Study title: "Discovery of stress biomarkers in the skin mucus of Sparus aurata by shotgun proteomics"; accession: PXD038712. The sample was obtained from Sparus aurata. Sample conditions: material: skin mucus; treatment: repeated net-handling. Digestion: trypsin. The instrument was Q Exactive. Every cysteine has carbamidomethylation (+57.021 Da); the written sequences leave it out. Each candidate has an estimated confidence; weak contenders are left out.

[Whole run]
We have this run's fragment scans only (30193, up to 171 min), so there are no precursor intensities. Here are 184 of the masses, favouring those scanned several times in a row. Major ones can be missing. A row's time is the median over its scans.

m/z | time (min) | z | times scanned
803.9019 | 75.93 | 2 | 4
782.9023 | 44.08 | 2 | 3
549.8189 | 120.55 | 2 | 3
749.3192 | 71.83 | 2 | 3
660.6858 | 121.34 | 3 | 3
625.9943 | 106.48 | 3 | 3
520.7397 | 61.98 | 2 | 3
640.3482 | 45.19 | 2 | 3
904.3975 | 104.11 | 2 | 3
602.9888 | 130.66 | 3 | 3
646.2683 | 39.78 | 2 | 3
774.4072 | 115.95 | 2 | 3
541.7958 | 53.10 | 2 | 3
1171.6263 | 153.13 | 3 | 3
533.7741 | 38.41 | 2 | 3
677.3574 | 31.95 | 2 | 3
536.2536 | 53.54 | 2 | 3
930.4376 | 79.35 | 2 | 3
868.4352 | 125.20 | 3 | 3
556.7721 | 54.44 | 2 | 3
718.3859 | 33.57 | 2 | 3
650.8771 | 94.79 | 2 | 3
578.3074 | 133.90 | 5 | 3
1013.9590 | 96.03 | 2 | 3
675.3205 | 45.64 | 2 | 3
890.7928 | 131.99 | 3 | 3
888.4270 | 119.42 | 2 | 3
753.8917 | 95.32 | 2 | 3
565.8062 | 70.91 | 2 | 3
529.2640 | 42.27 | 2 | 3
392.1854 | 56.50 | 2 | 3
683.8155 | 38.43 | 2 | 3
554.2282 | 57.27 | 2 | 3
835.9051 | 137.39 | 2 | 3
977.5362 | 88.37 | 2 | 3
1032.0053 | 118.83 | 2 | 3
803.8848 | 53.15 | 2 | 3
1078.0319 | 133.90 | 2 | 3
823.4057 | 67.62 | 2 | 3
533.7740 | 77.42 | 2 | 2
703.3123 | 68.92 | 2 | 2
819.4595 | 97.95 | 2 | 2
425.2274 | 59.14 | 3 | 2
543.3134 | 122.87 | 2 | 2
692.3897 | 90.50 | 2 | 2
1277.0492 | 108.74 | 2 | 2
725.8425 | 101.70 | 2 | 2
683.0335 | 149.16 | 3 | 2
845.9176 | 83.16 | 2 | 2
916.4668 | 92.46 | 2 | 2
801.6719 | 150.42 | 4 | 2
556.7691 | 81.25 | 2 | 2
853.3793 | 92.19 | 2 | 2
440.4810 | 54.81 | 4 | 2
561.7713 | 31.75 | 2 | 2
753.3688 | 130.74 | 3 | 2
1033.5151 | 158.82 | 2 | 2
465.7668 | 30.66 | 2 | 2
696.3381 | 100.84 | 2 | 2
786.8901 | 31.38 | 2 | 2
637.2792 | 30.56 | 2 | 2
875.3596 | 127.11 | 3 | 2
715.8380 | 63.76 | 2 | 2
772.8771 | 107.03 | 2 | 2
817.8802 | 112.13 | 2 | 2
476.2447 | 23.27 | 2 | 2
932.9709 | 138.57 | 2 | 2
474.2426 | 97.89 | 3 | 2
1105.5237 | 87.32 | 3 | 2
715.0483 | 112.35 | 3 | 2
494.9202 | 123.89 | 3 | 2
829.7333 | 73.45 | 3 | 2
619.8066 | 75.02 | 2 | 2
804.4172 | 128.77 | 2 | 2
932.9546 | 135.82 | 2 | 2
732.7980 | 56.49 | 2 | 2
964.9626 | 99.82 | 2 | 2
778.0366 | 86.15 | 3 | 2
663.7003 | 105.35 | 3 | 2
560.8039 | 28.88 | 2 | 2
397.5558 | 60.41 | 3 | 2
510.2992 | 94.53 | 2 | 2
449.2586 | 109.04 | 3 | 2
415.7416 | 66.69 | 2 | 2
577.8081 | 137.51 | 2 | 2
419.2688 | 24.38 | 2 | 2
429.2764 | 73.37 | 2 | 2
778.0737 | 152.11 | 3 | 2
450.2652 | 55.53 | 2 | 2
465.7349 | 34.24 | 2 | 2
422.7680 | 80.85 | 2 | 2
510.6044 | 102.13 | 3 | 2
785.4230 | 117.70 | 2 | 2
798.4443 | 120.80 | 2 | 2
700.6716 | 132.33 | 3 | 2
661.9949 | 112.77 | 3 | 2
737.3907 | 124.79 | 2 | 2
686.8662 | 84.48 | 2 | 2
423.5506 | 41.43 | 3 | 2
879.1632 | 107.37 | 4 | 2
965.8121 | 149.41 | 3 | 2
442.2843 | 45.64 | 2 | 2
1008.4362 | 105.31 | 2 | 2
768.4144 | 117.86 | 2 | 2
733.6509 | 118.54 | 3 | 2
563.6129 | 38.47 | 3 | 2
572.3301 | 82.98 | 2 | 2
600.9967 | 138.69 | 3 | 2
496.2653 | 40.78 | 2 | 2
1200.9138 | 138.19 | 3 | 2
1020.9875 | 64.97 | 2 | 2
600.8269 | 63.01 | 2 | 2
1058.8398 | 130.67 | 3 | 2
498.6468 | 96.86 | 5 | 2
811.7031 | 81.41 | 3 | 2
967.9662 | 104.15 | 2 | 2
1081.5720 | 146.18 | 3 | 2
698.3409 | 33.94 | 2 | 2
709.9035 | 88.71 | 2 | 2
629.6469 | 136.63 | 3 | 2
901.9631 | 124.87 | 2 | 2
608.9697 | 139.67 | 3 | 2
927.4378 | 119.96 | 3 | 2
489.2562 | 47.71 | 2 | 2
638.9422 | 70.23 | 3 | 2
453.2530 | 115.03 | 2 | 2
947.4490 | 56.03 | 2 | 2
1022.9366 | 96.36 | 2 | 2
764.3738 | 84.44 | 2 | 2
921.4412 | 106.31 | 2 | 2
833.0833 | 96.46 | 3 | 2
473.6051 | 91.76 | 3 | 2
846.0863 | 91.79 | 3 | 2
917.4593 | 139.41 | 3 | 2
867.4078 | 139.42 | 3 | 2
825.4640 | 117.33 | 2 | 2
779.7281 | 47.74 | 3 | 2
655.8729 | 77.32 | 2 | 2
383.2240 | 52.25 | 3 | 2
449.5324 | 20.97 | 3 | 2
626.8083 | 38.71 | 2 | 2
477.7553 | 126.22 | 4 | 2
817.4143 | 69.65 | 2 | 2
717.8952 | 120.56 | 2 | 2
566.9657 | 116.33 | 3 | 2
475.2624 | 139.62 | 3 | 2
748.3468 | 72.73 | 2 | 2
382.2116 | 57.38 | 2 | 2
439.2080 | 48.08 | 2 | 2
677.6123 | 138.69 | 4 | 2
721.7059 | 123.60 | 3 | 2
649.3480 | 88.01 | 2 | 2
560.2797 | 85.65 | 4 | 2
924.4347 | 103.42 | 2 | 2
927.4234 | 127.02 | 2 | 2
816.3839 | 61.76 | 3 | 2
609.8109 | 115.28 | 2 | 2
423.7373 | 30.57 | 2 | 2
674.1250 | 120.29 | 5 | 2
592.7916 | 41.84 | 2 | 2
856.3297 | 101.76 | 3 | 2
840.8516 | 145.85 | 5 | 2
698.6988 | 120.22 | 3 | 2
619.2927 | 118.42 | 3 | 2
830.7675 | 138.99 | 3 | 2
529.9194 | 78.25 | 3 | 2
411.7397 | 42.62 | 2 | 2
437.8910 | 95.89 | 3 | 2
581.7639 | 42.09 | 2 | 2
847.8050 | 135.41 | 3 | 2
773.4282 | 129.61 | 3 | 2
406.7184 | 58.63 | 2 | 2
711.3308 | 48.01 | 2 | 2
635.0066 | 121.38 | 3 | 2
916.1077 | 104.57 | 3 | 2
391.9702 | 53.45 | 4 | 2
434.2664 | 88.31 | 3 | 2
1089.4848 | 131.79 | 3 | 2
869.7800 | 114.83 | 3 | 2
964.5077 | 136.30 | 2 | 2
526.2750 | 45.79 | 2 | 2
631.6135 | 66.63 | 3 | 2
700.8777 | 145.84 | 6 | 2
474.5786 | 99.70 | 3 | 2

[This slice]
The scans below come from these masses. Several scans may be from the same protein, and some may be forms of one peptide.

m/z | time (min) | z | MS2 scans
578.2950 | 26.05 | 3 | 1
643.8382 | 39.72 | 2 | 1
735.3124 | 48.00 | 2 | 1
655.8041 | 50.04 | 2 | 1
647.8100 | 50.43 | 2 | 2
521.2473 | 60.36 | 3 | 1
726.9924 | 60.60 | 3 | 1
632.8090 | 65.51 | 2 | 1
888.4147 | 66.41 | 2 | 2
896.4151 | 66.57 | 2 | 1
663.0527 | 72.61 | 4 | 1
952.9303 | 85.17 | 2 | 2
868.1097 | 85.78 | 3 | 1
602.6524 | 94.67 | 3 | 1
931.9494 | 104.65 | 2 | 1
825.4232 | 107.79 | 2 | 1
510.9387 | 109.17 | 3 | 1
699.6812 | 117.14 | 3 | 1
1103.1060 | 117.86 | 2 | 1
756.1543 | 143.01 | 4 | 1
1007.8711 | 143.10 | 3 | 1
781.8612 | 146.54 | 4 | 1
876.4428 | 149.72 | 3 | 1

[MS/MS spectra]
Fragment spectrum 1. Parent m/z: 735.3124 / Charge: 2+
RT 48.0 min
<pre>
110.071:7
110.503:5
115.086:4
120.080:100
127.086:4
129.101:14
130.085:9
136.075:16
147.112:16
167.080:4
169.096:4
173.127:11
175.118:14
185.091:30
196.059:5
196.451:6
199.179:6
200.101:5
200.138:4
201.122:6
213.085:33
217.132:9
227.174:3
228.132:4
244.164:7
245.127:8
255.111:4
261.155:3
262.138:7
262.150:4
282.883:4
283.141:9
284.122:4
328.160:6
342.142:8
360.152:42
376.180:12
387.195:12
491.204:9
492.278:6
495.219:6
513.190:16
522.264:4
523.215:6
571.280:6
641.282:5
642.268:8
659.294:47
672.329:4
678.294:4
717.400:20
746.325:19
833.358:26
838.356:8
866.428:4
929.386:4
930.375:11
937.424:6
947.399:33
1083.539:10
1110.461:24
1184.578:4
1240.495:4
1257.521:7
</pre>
Peptide: DPFYNSSPADNDK
Conf.: high
Marked peaks:
  120.080 imm F
  129.101 y1-H2O
  130.085 y1-NH3
  136.075 imm Y
  147.112 y1
  169.096 PA internal
  185.091 a2
  213.085 b2
  217.132 PF-CO internal
  245.127 PF internal
  262.138 y2
  284.122 PAD internal
  342.142 b3-H2O
  360.152 b3
  376.180 y3
  491.204 y4
  495.219 a4
  513.190 PADND internal
  523.215 b4
  641.282 y6-H2O
  642.268 y6-NH3
  659.294 y6
  746.325 y7
  833.358 y8
  929.386 y9-H2O
  930.375 y9-NH3
  947.399 y9
  1110.461 y10
  1240.495 y11-NH3
  1257.521 y11

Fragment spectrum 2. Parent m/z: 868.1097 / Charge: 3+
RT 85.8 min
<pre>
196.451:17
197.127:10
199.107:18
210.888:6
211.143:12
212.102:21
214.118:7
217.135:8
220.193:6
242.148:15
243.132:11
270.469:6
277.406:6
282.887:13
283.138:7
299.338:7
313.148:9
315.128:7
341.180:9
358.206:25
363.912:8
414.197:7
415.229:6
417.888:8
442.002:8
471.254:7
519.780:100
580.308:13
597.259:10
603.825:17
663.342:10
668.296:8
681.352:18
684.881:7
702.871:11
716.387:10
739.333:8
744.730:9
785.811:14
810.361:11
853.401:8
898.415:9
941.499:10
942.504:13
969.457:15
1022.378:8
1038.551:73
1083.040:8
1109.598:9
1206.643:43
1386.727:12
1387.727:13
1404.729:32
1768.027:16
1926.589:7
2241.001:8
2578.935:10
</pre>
Peptide: GALEAANEAAAASAPTPAPPQGSLTPNK
Conf.: fairly high
Marked peaks:
  199.107 PT internal
  212.102 PN internal
  214.118 AAA internal
  242.148 b3
  243.132 LE internal
  283.138 PQG internal
  313.148 TPN internal
  315.128 ANE internal
  341.180 y3-NH3
  358.206 y3
  471.254 y9++
  519.780 y10++
  580.308 PPQGSL internal
  603.825 y12++
  702.871 y14++
  716.387 y7
  810.361 b9-NH3
  898.415 b10
  941.499 y9
  969.457 b11
  1038.551 y10
  1109.598 y11
  1206.643 y12
  1386.727 y14-H2O
  1387.727 y14-NH3
  1404.729 y14

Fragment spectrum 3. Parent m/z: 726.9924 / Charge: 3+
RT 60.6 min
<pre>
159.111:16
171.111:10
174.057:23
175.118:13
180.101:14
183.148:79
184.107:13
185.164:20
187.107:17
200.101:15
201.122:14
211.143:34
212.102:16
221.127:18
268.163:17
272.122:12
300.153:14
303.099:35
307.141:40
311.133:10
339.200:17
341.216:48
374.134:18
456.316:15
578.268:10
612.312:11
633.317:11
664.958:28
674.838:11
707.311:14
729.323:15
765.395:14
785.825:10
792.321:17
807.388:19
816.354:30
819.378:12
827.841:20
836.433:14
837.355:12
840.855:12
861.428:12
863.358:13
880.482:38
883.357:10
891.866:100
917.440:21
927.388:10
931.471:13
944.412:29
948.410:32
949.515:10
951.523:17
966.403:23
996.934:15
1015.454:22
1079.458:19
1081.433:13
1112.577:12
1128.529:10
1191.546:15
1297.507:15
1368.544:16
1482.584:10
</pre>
Peptide: VSPLGAATNASEDQMERDCK
Conf.: fairly high
Marked peaks:
  159.111 a2
  187.107 b2
  200.101 GAA internal
  268.163 PLG internal
  307.141 y2
  339.200 PLGA internal
  578.268 y4
  664.958 y18+++
  707.311 y5
  792.321 y13++
  827.841 y14++
  863.358 y15++
  883.357 y16-NH3++
  891.866 y16++
  948.410 y17++
  966.403 y7
  996.934 y18++
  1081.433 y8
  1297.507 y10
  1368.544 y11
  1482.584 y12

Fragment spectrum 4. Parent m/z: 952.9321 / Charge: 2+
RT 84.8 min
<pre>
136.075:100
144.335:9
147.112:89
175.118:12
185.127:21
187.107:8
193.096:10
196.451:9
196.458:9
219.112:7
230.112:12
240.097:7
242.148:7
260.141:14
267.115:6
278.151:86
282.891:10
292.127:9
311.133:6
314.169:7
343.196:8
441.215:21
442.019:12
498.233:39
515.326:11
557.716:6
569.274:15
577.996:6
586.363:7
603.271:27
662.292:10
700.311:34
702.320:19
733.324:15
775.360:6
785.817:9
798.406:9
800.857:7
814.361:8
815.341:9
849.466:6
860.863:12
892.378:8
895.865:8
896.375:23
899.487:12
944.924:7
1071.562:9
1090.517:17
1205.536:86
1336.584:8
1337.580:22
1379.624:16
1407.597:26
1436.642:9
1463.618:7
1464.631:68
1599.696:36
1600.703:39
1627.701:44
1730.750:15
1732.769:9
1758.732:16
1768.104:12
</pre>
Peptide: LAEQAERYEDMAGYMK
Conf.: high
Marked peaks:
  136.075 imm Y
  147.112 y1
  185.127 b2
  260.141 y2-H2O
  278.151 y2
  292.127 AGY internal
  314.169 b3
  441.215 y3
  498.233 y4
  569.274 y5
  603.271 b10++
  700.311 y6
  798.406 b7
  815.341 y7
  860.863 y14++
  896.375 y15++
  1090.517 b9
  1205.536 b10
  1336.584 b11
  1436.642 a13
  1463.618 y12
  1464.631 b13
  1599.696 a14
  1600.703 a14 13C
  1627.701 b14
  1730.750 a15
  1758.732 b15

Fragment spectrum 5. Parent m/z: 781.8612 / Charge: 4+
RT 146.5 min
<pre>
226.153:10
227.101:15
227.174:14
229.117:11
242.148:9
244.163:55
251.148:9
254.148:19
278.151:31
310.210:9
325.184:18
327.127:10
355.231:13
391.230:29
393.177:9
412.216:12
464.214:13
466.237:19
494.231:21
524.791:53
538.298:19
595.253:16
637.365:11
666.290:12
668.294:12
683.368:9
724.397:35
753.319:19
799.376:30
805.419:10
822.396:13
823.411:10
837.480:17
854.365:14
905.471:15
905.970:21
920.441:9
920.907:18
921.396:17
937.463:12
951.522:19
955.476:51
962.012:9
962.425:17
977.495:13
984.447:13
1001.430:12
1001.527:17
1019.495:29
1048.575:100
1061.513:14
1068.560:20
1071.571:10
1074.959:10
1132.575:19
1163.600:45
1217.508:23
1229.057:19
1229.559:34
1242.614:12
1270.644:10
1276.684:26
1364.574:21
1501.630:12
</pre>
Peptide: SSGDLAHPLVFCPELHFSEFTSAMADMK
Conf.: high
Marked peaks:
  278.151 y2
  393.177 y3
  464.214 y4
  595.253 y5
  666.290 y6
  668.294 b7
  753.319 y7
  854.365 y8
  920.907 y16++
  977.495 b10
  1001.430 y9
  1217.508 y11
  1229.057 y21++
  1229.559 y21++ 13C
  1364.574 y12
  1501.630 y13
Likely interfering peptide: LLQAQESAGGILDPNLSVFFPK/3 at m/z 782.09, with b2 227.174, y2 244.163, b3 355.231, y3 391.230, y4 538.298, y5 637.365, b6 683.368, y6 724.397, y7 837.480, y8 951.522, b10 955.476, y9 1048.575, b11 1068.560, y10 1163.600, y11 1276.684

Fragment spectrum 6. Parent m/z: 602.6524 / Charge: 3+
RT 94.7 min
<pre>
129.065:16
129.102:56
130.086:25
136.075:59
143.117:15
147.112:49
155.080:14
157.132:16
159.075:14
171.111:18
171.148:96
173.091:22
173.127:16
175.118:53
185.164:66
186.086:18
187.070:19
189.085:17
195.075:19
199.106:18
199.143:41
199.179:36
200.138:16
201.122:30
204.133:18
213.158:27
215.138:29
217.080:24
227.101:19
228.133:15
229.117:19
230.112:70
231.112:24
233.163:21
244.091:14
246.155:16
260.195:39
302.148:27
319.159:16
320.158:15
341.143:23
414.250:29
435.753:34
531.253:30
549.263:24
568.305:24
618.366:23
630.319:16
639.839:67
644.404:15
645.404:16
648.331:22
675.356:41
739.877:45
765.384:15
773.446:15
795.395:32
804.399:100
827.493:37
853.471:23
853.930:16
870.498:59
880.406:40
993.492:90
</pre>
Peptide: VVEEAPSTFLDSVTRR
Conf.: fairly high
Marked peaks:
  171.148 a2
  175.118 y1
  199.143 b2
  414.250 y3-H2O
  618.366 y5
  639.839 y11++
  675.356 y12++
  739.877 y13++
  804.399 y14++
  853.930 y15++

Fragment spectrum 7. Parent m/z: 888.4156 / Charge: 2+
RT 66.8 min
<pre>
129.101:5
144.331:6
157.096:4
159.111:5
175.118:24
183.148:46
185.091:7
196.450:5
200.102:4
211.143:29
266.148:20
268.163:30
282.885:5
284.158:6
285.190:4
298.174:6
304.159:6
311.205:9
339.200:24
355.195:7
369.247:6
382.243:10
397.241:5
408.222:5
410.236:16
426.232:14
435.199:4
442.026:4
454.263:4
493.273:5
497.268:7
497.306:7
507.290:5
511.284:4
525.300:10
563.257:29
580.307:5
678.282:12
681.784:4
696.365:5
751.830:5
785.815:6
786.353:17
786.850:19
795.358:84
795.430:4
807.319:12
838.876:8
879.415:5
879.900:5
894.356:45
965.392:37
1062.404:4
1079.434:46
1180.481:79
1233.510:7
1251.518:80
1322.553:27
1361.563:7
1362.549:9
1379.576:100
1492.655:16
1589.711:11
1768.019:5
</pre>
Against scan 3, this peptide measures about 403.14 Da lighter. Shifted by that mass: scan 3's y7 to 563.257 (y4 here), y8 to 678.282 (y5 here), y10 to 894.356 (y7 here), y11 to 965.392 (y8 here), y12 to 1079.434 (y9 here).
Peptide: VSPLGAATNASEDQMER
Conf.: high
Marked peaks:
  157.096 SP-CO internal
  159.111 a2
  175.118 y1
  183.148 PL-CO internal
  185.091 SP internal
  200.102 GAA internal
  211.143 PL internal
  266.148 b3-H2O
  268.163 PLG internal
  284.158 b3
  298.174 SPL internal
  304.159 y2
  339.200 PLGA internal
  355.195 SPLG internal
  369.247 a4
  397.241 b4
  410.236 PLGAA internal
  435.199 y3
  454.263 b5
  497.306 a6
  507.290 b6-H2O
  511.284 PLGAAT internal
  525.300 b6
  563.257 y4
  678.282 y5
  681.784 y13-NH3++
  786.353 y15-H2O++
  786.850 y15-NH3++
  795.358 y15++
  807.319 y6
  838.876 y16++
  879.900 parent-NH3++
  894.356 y7
  965.392 y8
  1062.404 y9-NH3
  1079.434 y9
  1180.481 y10
  1233.510 y11-H2O
  1251.518 y11
  1322.553 y12
  1361.563 y13-H2O
  1362.549 y13-NH3
  1379.576 y13
  1492.655 y14
  1589.711 y15

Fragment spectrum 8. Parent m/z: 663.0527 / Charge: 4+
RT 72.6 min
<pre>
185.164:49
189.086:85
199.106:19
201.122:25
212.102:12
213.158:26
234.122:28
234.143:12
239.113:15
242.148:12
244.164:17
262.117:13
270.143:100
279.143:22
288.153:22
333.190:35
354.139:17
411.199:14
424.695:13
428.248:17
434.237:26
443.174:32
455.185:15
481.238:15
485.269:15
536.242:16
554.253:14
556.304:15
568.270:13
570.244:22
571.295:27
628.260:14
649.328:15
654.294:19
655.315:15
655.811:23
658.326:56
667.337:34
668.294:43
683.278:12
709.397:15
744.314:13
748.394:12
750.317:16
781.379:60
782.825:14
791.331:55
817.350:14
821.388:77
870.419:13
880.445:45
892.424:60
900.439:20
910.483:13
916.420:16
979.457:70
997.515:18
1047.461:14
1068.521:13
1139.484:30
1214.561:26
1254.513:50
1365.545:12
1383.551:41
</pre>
Peptide: STVISEHTVNPTEDCSAYSHTWK
Conf.: high
Marked peaks:
  185.164 VI-CO internal
  189.086 b2
  199.106 PT internal
  201.122 TV internal
  212.102 NP internal
  213.158 VI internal
  239.113 HT internal
  270.143 b3-H2O
  288.153 b3
  333.190 y2
  354.139 SEH internal
  411.199 y6++
  434.237 y3
  443.174 PTED internal
  455.185 SEHT internal
  570.244 y9++
  571.295 y4
  658.326 y5
  683.278 y11-H2O++
  750.317 y19+++
  791.331 y13++
  821.388 y6
  892.424 y7
  979.457 y8
  1068.521 b10
  1139.484 y9
  1254.513 y10
  1365.545 y11-H2O
  1383.551 y11

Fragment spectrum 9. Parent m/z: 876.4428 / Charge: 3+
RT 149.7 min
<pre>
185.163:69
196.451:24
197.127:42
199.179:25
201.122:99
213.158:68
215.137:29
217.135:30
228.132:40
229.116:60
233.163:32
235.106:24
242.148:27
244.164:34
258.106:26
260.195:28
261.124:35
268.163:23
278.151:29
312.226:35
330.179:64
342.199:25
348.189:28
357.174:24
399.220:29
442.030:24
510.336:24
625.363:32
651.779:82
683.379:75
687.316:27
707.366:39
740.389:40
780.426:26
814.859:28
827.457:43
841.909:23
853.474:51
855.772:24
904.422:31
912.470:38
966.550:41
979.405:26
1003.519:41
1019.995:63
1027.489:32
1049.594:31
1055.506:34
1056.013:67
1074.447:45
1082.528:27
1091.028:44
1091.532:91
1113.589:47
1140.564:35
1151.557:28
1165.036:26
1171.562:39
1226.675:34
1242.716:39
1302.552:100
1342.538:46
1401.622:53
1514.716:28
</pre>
Peptide: VEGELRDICDDVLM[+15.9949]LLDDHLIK
Conf.: high
Marked peaks:
  201.122 a2
  229.116 b2
  260.195 y2
  342.199 LLD internal
  510.336 y4
  625.363 y5
  651.779 b11++
  740.389 y6
  853.474 y7
  912.470 b8
  966.550 y8
  1049.594 y9-CH4SO
  1113.589 y9
  1226.675 y10
  1302.552 b11
  1401.622 b12
  1514.716 b13

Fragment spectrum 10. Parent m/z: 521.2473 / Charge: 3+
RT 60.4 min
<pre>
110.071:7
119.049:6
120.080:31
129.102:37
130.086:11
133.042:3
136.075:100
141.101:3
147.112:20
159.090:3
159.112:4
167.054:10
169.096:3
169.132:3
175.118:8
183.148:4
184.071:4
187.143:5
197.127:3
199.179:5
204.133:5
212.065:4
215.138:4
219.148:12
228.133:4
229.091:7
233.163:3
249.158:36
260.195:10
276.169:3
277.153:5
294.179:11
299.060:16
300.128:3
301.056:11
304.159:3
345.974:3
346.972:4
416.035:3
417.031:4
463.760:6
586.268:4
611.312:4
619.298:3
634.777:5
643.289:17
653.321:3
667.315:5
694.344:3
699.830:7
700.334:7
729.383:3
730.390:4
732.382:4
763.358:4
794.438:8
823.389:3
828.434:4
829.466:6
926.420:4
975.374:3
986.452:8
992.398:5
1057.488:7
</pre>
Peptide: YLNNAYERDEFK
Conf.: high
Marked peaks:
  120.080 imm F
  129.102 y1-H2O
  130.086 y1-NH3
  136.075 imm Y
  147.112 y1
  228.133 LN internal
  229.091 NN internal
  249.158 a2
  276.169 y2-H2O
  277.153 b2
  294.179 y2
  300.128 NNA internal
  586.268 y9++
  634.777 b10++
  643.289 y10++
  694.344 y5
  699.830 y11++
  700.334 y11++ 13C
  823.389 y6
  986.452 y7
  1057.488 y8

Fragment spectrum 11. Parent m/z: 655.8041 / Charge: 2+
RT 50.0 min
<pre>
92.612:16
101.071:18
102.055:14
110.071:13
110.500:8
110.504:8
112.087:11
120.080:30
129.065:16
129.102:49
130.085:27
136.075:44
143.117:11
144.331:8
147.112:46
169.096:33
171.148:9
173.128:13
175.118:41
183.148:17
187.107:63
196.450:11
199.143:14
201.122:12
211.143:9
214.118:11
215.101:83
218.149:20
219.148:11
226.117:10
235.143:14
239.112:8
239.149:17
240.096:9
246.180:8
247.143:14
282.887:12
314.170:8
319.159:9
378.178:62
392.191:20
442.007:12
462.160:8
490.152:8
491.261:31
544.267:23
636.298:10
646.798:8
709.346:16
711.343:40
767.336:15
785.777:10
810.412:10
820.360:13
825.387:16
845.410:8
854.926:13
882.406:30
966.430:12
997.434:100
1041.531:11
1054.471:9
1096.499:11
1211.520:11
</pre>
Peptide: QQYM[+15.9949]SLPQGDK
Conf.: fairly high
Marked peaks:
  101.071 a1
  129.102 y1-H2O
  130.085 y1-NH3
  136.075 imm Y
  147.112 y1
  239.112 b2-H2O
  240.096 b2-NH3
  319.159 y3
  392.191 a3
  544.267 y5
  646.798 parent-H2O++
  767.336 b6
  1054.471 y9

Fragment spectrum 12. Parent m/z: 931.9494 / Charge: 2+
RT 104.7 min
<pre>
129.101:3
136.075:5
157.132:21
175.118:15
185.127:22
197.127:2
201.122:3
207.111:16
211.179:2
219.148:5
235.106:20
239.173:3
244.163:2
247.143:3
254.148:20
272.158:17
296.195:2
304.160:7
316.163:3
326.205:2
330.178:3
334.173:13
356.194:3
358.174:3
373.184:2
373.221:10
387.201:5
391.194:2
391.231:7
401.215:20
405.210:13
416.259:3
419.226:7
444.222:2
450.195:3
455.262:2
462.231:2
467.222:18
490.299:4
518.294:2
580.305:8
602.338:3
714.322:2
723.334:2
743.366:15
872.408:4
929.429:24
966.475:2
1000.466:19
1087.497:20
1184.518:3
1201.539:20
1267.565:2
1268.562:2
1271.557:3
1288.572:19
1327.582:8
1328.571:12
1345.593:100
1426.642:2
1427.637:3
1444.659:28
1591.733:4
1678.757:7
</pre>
Peptide: AISFVGSNSAGEYIYER
Conf.: high
Marked peaks:
  136.075 imm Y
  157.132 a2
  175.118 y1
  185.127 b2
  201.122 IS internal
  207.111 SF-CO internal
  219.148 FV-CO internal
  235.106 SF internal
  244.163 a3
  247.143 FV internal
  254.148 b3-H2O
  272.158 b3
  304.160 y2
  316.163 SFV-H2O internal
  334.173 SFV internal
  391.194 SFVG internal
  391.231 a4
  401.215 b4-H2O
  419.226 b4
  450.195 y3-NH3
  467.222 y3
  490.299 a5
  518.294 b5
  580.305 y4
  714.322 y13-NH3++
  743.366 y5
  872.408 y6
  929.429 y7
  1000.466 y8
  1087.497 y9
  1184.518 y10-NH3
  1201.539 y10
  1288.572 y11
  1327.582 y12-H2O
  1328.571 y12-NH3
  1345.593 y12
  1426.642 y13-H2O
  1427.637 y13-NH3
  1444.659 y13
  1591.733 y14
  1678.757 y15
Likely interfering peptide: YGSGSGQQSVTGVENADDANSYWQIR/3 at m/z 930.42, with y3 416.259, y4 602.338, y7 966.475, y10 1267.565

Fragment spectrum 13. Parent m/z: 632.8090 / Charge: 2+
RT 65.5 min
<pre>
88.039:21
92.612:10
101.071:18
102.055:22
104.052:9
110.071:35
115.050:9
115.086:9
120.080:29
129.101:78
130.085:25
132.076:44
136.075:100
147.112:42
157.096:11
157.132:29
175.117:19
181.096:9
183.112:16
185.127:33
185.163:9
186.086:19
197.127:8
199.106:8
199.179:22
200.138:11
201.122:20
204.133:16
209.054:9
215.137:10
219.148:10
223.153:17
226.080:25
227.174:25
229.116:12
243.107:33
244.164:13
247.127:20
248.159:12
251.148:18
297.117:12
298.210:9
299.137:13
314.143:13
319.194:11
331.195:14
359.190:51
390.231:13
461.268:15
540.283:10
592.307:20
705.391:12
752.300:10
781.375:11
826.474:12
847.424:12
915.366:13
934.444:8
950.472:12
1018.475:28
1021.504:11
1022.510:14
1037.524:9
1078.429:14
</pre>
Peptide: NQANMLMAAATK at M+1
Conf.: fairly high
Marked peaks:
  101.071 imm Q
  104.052 imm M
  129.101 y1-H2O
  130.085 y1-NH3
  147.112 y1
  226.080 b2-NH3
  243.107 b2
  248.159 y2
  297.117 b3-NH3
  314.143 b3
  319.194 y3
  390.231 y4
  461.268 y5
  592.307 y6
  705.391 y7
  950.472 y9
  1021.504 y10
  1022.510 y10 13C

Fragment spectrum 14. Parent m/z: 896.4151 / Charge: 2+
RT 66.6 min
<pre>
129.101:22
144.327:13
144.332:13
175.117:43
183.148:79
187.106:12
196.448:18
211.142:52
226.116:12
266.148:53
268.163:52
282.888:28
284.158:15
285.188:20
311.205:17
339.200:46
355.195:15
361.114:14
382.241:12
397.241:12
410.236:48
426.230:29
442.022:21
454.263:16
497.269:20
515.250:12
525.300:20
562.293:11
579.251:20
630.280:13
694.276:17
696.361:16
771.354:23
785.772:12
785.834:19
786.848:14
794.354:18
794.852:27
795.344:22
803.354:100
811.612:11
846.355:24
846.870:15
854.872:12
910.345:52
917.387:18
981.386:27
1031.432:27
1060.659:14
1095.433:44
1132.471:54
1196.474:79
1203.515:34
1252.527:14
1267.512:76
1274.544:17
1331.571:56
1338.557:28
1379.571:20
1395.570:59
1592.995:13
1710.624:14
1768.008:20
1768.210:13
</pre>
Relative to scan 7, the neutral mass is about 16.00 Da heavier. The peaks in common include that scan's b3, b4, b5, b6 and y1. Shifted by that mass: scan 7's y4 to 579.251, y5 to 694.276, y7 to 910.345, y8 to 981.386, y9 to 1095.433.
Peptide: VSPLGAATNASEDQM[+15.9949]ER
Conf.: high
Marked peaks:
  175.117 y1
  183.148 PL-CO internal
  187.106 b2
  211.142 PL internal
  266.148 b3-H2O
  268.163 PLG internal
  284.158 b3
  339.200 PLGA internal
  355.195 SPLG internal
  397.241 b4
  410.236 PLGAA internal
  454.263 b5
  515.250 y4-CH4SO
  525.300 b6
  579.251 y4
  630.280 y5-CH4SO
  694.276 y5
  771.354 y15-CH4SO++
  794.354 y15-H2O++
  794.852 y15-H2O++ 13C
  803.354 y15++
  846.355 y7-CH4SO
  846.870 y16++
  910.345 y7
  917.387 y8-CH4SO
  981.386 y8
  1031.432 y9-CH4SO
  1095.433 y9
  1132.471 y10-CH4SO
  1196.474 y10
  1203.515 y11-CH4SO
  1267.512 y11
  1274.544 y12-CH4SO
  1331.571 y13-CH4SO
  1338.557 y12
  1395.570 y13

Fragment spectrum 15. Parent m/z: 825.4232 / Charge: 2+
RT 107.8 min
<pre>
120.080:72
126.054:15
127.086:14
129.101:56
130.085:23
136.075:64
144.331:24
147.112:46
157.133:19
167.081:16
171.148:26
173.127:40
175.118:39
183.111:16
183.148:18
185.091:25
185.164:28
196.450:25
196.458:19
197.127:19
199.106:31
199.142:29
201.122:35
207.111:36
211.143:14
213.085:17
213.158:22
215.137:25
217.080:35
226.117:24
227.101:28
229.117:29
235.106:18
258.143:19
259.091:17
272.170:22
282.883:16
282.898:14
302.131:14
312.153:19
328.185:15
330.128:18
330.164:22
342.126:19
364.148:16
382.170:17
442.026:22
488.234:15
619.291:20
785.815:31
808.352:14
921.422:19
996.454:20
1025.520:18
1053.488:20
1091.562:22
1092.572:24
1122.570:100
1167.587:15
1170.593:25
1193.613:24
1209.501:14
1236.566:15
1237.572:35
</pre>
Peptide: VVEEAPSTFLDSVTR
Conf.: fairly high
Marked peaks:
  120.080 imm F
  171.148 a2
  175.118 y1
  199.142 b2
  328.185 b3
  1025.520 y9
  1122.570 y10
  1193.613 y11

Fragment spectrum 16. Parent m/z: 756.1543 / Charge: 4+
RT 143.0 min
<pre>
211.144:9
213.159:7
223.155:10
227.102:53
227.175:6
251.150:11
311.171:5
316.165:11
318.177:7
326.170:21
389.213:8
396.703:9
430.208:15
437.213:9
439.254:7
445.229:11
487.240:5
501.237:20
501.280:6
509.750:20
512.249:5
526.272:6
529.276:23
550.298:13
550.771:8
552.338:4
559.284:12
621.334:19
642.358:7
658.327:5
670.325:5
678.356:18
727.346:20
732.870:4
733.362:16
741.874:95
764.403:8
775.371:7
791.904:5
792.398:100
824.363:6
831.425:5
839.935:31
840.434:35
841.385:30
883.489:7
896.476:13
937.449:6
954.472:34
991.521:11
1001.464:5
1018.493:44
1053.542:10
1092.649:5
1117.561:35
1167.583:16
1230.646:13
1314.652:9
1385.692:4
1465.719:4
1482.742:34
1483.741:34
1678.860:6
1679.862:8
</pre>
Peptide: HIADLAGNPEVILPVPAFNVINGGSHAGNK
Conf.: high
Marked peaks:
  211.144 LP internal
  213.159 VI internal
  223.155 a2
  227.102 PE internal
  227.175 IL internal
  251.150 b2
  311.171 b6++
  316.165 PAF internal
  318.177 y3
  326.170 PEV internal
  389.213 y4
  396.703 b8++
  430.208 PAFN internal
  437.213 b4
  439.254 PEVI internal
  445.229 b9++
  501.237 b10-NH3++
  509.750 b10++
  526.272 y5
  529.276 PAFNV internal
  550.298 b5
  550.771 b11-NH3++
  552.338 PEVIL internal
  559.284 b11++
  621.334 b6
  642.358 PAFNVI internal
  670.325 y7
  678.356 b7
  727.346 y8
  732.870 y15-H2O++
  733.362 y15-NH3++
  741.874 y15++
  764.403 a8
  775.371 b8-NH3
  792.398 b8
  824.363 y9-NH3
  831.425 y17-NH3++
  839.935 y17++
  840.434 y17++ 13C
  841.385 y9
  896.476 y18++
  937.449 y10-NH3
  954.472 y10
  1001.464 b10-NH3
  1018.493 b10
  1053.542 y11
  1117.561 b11
  1167.583 y12
  1230.646 b12
  1314.652 y13
  1385.692 y14
  1465.719 y15-NH3
  1482.742 y15
  1483.741 y15 13C
  1678.860 y17
  1679.862 y17 13C

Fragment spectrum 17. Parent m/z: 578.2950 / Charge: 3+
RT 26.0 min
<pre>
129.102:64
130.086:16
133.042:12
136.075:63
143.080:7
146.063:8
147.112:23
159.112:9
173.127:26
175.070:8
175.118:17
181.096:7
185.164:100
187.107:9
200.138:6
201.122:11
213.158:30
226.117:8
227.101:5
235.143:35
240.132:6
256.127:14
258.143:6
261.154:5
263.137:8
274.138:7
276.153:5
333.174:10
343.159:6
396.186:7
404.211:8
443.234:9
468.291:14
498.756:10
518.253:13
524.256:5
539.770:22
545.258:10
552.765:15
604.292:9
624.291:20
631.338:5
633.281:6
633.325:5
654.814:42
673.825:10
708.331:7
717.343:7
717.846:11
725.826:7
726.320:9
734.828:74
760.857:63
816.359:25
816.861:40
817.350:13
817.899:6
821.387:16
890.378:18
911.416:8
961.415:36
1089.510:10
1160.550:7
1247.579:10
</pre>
Peptide: VLSSVSAKAEQDNAGEK
Conf.: high
Marked peaks:
  129.102 y1-H2O
  130.086 y1-NH3
  147.112 y1
  185.164 a2
  213.158 b2
  256.127 SSV-H2O internal
  258.143 y2-H2O
  274.138 SSV internal
  276.153 y2
  333.174 y3
  404.211 y4
  518.253 y5
  545.258 y10++
  624.291 y12++
  633.281 y6
  673.825 y13++
  708.331 y14-H2O++
  717.343 y14++
  717.846 y14++ 13C
  760.857 y15++
  890.378 y8
  961.415 y9
  1089.510 y10
  1160.550 y11
  1247.579 y12

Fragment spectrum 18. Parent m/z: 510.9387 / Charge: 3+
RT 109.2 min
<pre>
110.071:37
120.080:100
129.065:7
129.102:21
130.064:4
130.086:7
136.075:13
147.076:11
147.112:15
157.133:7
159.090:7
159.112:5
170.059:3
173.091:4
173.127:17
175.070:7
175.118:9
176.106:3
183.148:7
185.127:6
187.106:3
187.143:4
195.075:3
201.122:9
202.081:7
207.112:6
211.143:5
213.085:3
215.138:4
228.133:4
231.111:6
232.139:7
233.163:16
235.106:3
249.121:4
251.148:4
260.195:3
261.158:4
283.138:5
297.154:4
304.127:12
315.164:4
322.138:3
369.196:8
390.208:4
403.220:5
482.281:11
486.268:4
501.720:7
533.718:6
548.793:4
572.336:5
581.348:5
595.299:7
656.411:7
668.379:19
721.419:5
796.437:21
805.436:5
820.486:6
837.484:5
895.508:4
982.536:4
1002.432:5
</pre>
Peptide: SSFINSVQSVLHGR
Conf.: high
Marked peaks:
  110.071 imm H
  120.080 imm F
  147.076 a2
  159.112 SV-CO internal
  175.070 b2
  175.118 y1
  187.106 SV internal
  202.081 NS internal
  207.112 SF-CO internal
  228.133 IN internal
  232.139 y2
  233.163 FI-CO internal
  235.106 SF internal
  251.148 LH internal
  261.158 FI internal
  297.154 INS-H2O internal
  304.127 b3-H2O
  315.164 INS internal
  322.138 b3
  369.196 y3
  390.208 y7-NH3++
  482.281 y4
  548.793 y10++
  581.348 y5
  668.379 y6
  796.437 y7
  895.508 y8
  982.536 y9

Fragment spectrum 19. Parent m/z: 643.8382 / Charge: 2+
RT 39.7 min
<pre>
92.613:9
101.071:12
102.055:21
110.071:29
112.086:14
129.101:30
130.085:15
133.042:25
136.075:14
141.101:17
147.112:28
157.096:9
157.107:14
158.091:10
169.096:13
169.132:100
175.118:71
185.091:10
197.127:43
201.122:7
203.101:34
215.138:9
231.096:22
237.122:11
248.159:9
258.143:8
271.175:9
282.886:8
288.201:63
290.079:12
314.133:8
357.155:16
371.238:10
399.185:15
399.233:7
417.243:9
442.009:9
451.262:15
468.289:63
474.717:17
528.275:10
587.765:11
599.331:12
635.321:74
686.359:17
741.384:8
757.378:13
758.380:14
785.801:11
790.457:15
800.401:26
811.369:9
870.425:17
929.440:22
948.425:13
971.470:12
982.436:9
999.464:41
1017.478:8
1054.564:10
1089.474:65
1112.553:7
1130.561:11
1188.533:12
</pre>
Peptide: RLEEVNEELR
Conf.: high
Marked peaks:
  102.055 imm E
  112.086 imm R-NH3
  157.107 y1-H2O
  158.091 y1-NH3
  175.118 y1
  271.175 y2-NH3
  288.201 y2
  371.238 a3
  399.233 b3
  417.243 y3
  528.275 b4
  635.321 parent-NH3++
  741.384 b6
  870.425 b7
  971.470 a8
  982.436 b8-NH3
  999.464 b8
  1017.478 y8
  1112.553 b9
  1130.561 y9

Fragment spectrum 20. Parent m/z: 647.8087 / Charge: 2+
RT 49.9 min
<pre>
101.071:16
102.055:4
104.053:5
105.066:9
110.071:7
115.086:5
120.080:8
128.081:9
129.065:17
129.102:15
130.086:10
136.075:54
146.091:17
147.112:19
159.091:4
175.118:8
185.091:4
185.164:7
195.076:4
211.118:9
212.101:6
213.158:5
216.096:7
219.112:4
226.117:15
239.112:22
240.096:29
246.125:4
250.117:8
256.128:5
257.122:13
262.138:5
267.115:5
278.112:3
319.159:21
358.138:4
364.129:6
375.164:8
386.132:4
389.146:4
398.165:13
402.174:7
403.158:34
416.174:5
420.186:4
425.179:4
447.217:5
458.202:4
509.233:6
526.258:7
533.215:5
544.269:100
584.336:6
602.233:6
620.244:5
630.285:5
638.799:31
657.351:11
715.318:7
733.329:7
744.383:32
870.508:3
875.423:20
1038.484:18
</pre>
Compared with scan 11, this peptide measures about 15.99 Da lighter. The peaks in common include that scan's y1, y3 and y5. Shifted by that mass: that scan's y9 to 1038.484.
Peptide: QQYMSLPQGDK
Conf.: high
Marked peaks:
  101.071 a1
  104.053 imm M
  129.102 y1-H2O
  130.086 y1-NH3
  136.075 imm Y
  147.112 y1
  226.117 PQ internal
  239.112 b2-H2O
  240.096 b2-NH3
  257.122 b2
  262.138 y2
  319.159 y3
  398.165 PQGD internal
  402.174 b3-H2O
  403.158 b3-NH3
  420.186 b3
  447.217 y4
  526.258 y5-H2O
  533.215 b4-H2O
  544.269 y5
  620.244 b5-H2O
  638.799 parent-H2O++
  657.351 y6
  733.329 b6-H2O
  744.383 y7
  875.423 y8
  1038.484 y9

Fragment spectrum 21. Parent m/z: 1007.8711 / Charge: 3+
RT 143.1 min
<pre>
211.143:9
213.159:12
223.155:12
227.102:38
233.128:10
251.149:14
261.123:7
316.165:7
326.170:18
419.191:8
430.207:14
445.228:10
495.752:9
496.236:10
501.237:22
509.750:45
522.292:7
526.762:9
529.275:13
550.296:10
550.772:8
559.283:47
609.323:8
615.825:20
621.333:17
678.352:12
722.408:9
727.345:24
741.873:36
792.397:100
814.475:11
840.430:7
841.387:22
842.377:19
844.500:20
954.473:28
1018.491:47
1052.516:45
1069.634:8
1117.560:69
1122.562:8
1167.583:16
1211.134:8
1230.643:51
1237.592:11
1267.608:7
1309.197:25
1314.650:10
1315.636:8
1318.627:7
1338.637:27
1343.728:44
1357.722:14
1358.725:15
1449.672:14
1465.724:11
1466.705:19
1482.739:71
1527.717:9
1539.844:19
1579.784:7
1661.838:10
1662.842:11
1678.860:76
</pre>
The same neutral mass as scan 16, in a different charge state and at about the same time. The peaks in common include scan 16's y8, y9, y10, y12, y13, y15, y15++ and y17.
Peptide: HIADLAGNPEVILPVPAFNVINGGSHAGNK
Conf.: high
Marked peaks:
  211.143 LP internal
  213.159 VI internal
  223.155 a2
  227.102 PE internal
  251.149 b2
  316.165 PAF internal
  326.170 PEV internal
  430.207 PAFN internal
  445.228 b9++
  501.237 b10-NH3++
  509.750 b10++
  529.275 PAFNV internal
  550.296 b5
  550.772 b11-NH3++
  559.283 b11++
  615.825 b12++
  621.333 b6
  678.352 b7
  727.345 y8
  741.873 y15++
  792.397 b8
  841.387 y9
  954.473 y10
  1018.491 b10
  1117.560 b11
  1167.583 y12
  1230.643 b12
  1314.650 y13
  1343.728 b13
  1465.724 y15-NH3
  1482.739 y15
  1539.844 b15
  1661.838 y17-NH3
  1662.842 y17-NH3 13C
  1678.860 y17

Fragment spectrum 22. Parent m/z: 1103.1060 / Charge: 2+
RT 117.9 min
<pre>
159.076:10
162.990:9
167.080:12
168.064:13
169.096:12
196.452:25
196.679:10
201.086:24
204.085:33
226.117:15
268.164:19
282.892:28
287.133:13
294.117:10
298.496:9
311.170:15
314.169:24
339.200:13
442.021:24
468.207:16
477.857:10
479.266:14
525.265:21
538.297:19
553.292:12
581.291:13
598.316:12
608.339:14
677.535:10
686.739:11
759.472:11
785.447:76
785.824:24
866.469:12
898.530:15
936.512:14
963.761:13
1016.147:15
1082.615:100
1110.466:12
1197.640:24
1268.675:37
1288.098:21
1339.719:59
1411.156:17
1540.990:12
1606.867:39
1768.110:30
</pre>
Peptide: no confident match

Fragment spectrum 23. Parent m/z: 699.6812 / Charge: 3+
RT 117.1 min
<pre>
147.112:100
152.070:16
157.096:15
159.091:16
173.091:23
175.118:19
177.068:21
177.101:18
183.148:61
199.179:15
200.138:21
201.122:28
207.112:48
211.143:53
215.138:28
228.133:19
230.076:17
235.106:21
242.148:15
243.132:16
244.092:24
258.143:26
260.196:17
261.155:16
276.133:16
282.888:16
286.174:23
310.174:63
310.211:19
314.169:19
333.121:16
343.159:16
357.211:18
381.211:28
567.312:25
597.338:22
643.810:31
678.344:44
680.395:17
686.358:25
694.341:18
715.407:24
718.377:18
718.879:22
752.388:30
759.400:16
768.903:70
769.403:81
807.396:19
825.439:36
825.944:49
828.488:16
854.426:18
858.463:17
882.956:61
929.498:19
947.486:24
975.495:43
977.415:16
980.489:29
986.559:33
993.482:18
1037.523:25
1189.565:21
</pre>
Peptide: M[+15.9949]GQDLTNEERNLLSVAYK
Conf.: high
Marked peaks:
  147.112 y1
  177.068 a2
  258.143 SVA internal
  310.174 y2
  333.121 b3
  381.211 y3
  567.312 y5
  678.344 parent-CH4SO+++
  680.395 y6
  718.377 y12++
  718.879 y12++ 13C
  768.903 y13++
  769.403 y13++ 13C
  825.439 y14++
  825.944 y14++ 13C
  882.956 y15++
  975.495 y17++

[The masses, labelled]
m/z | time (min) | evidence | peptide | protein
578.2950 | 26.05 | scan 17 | VLSSVSAKAEQDNAGEK | ywhaq
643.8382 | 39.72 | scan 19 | RLEEVNEELR | RRBP1
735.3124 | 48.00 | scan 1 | DPFYNSSPADNDK | Interferon-induced protein 44-like (A0A671TXC7)
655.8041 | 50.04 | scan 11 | QQYM[+15.9949]SLPQGDK | GLUL
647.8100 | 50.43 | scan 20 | QQYMSLPQGDK | GLUL
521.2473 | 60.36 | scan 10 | YLNNAYERDEFK | clic2
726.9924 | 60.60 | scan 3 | VSPLGAATNASEDQMERDCK | NPEPL1
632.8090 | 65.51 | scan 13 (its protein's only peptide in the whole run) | NQANMLMAAATK at M+1 | DGKA (rests on one peptide)
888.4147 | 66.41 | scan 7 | VSPLGAATNASEDQMER | NPEPL1
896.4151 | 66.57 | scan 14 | VSPLGAATNASEDQM[+15.9949]ER | NPEPL1
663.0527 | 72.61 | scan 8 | STVISEHTVNPTEDCSAYSHTWK | nccrp1
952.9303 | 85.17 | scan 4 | LAEQAERYEDMAGYMK | ywhaq
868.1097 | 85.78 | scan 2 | GALEAANEAAAASAPTPAPPQGSLTPNK | PRRC2C
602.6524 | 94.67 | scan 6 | VVEEAPSTFLDSVTRR | PCCA
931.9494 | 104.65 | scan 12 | AISFVGSNSAGEYIYER | ALDH6A1
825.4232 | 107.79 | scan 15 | VVEEAPSTFLDSVTR | PCCA
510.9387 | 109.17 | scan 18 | SSFINSVQSVLHGR | Interferon-induced protein 44-like (A0A671TXC7)
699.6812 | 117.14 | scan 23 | M[+15.9949]GQDLTNEERNLLSVAYK | ywhaq
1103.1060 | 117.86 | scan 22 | unknown | -
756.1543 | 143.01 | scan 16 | HIADLAGNPEVILPVPAFNVINGGSHAGNK | ENO1
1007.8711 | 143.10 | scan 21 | HIADLAGNPEVILPVPAFNVINGGSHAGNK | ENO1
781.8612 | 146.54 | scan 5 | SSGDLAHPLVFCPELHFSEFTSAMADMK | NPEPL1
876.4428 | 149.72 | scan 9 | VEGELRDICDDVLM[+15.9949]LLDDHLIK | ywhaq

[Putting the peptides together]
- Scans 1 and 18: 2 peptides of Interferon-induced protein 44-like (LOC115574114, A0A671TXC7). These scans cover residues 41-54 and 132-144 of its 276 residues.
- Scans 3, 5, 7 and 14: 3 peptides of Aminopeptidase like 1 (NPEPL1, A0A671YI76). These scans cover residues 403-430 and 499-518 of its 523 residues.
- Scans 4, 9, 17 and 23: 4 peptides of 14-3-3 domain-containing protein (ywhaq, A0A671YNB7). These scans cover residues 13-28, 33-50, 62-78 and 99-120 of its 267 residues.
- Scans 6 and 15: 2 peptides of Propionyl-CoA carboxylase alpha chain, mitochondrial (PCCA, A0A671W3Z5). These scans cover residues 295-310 of its 715 residues.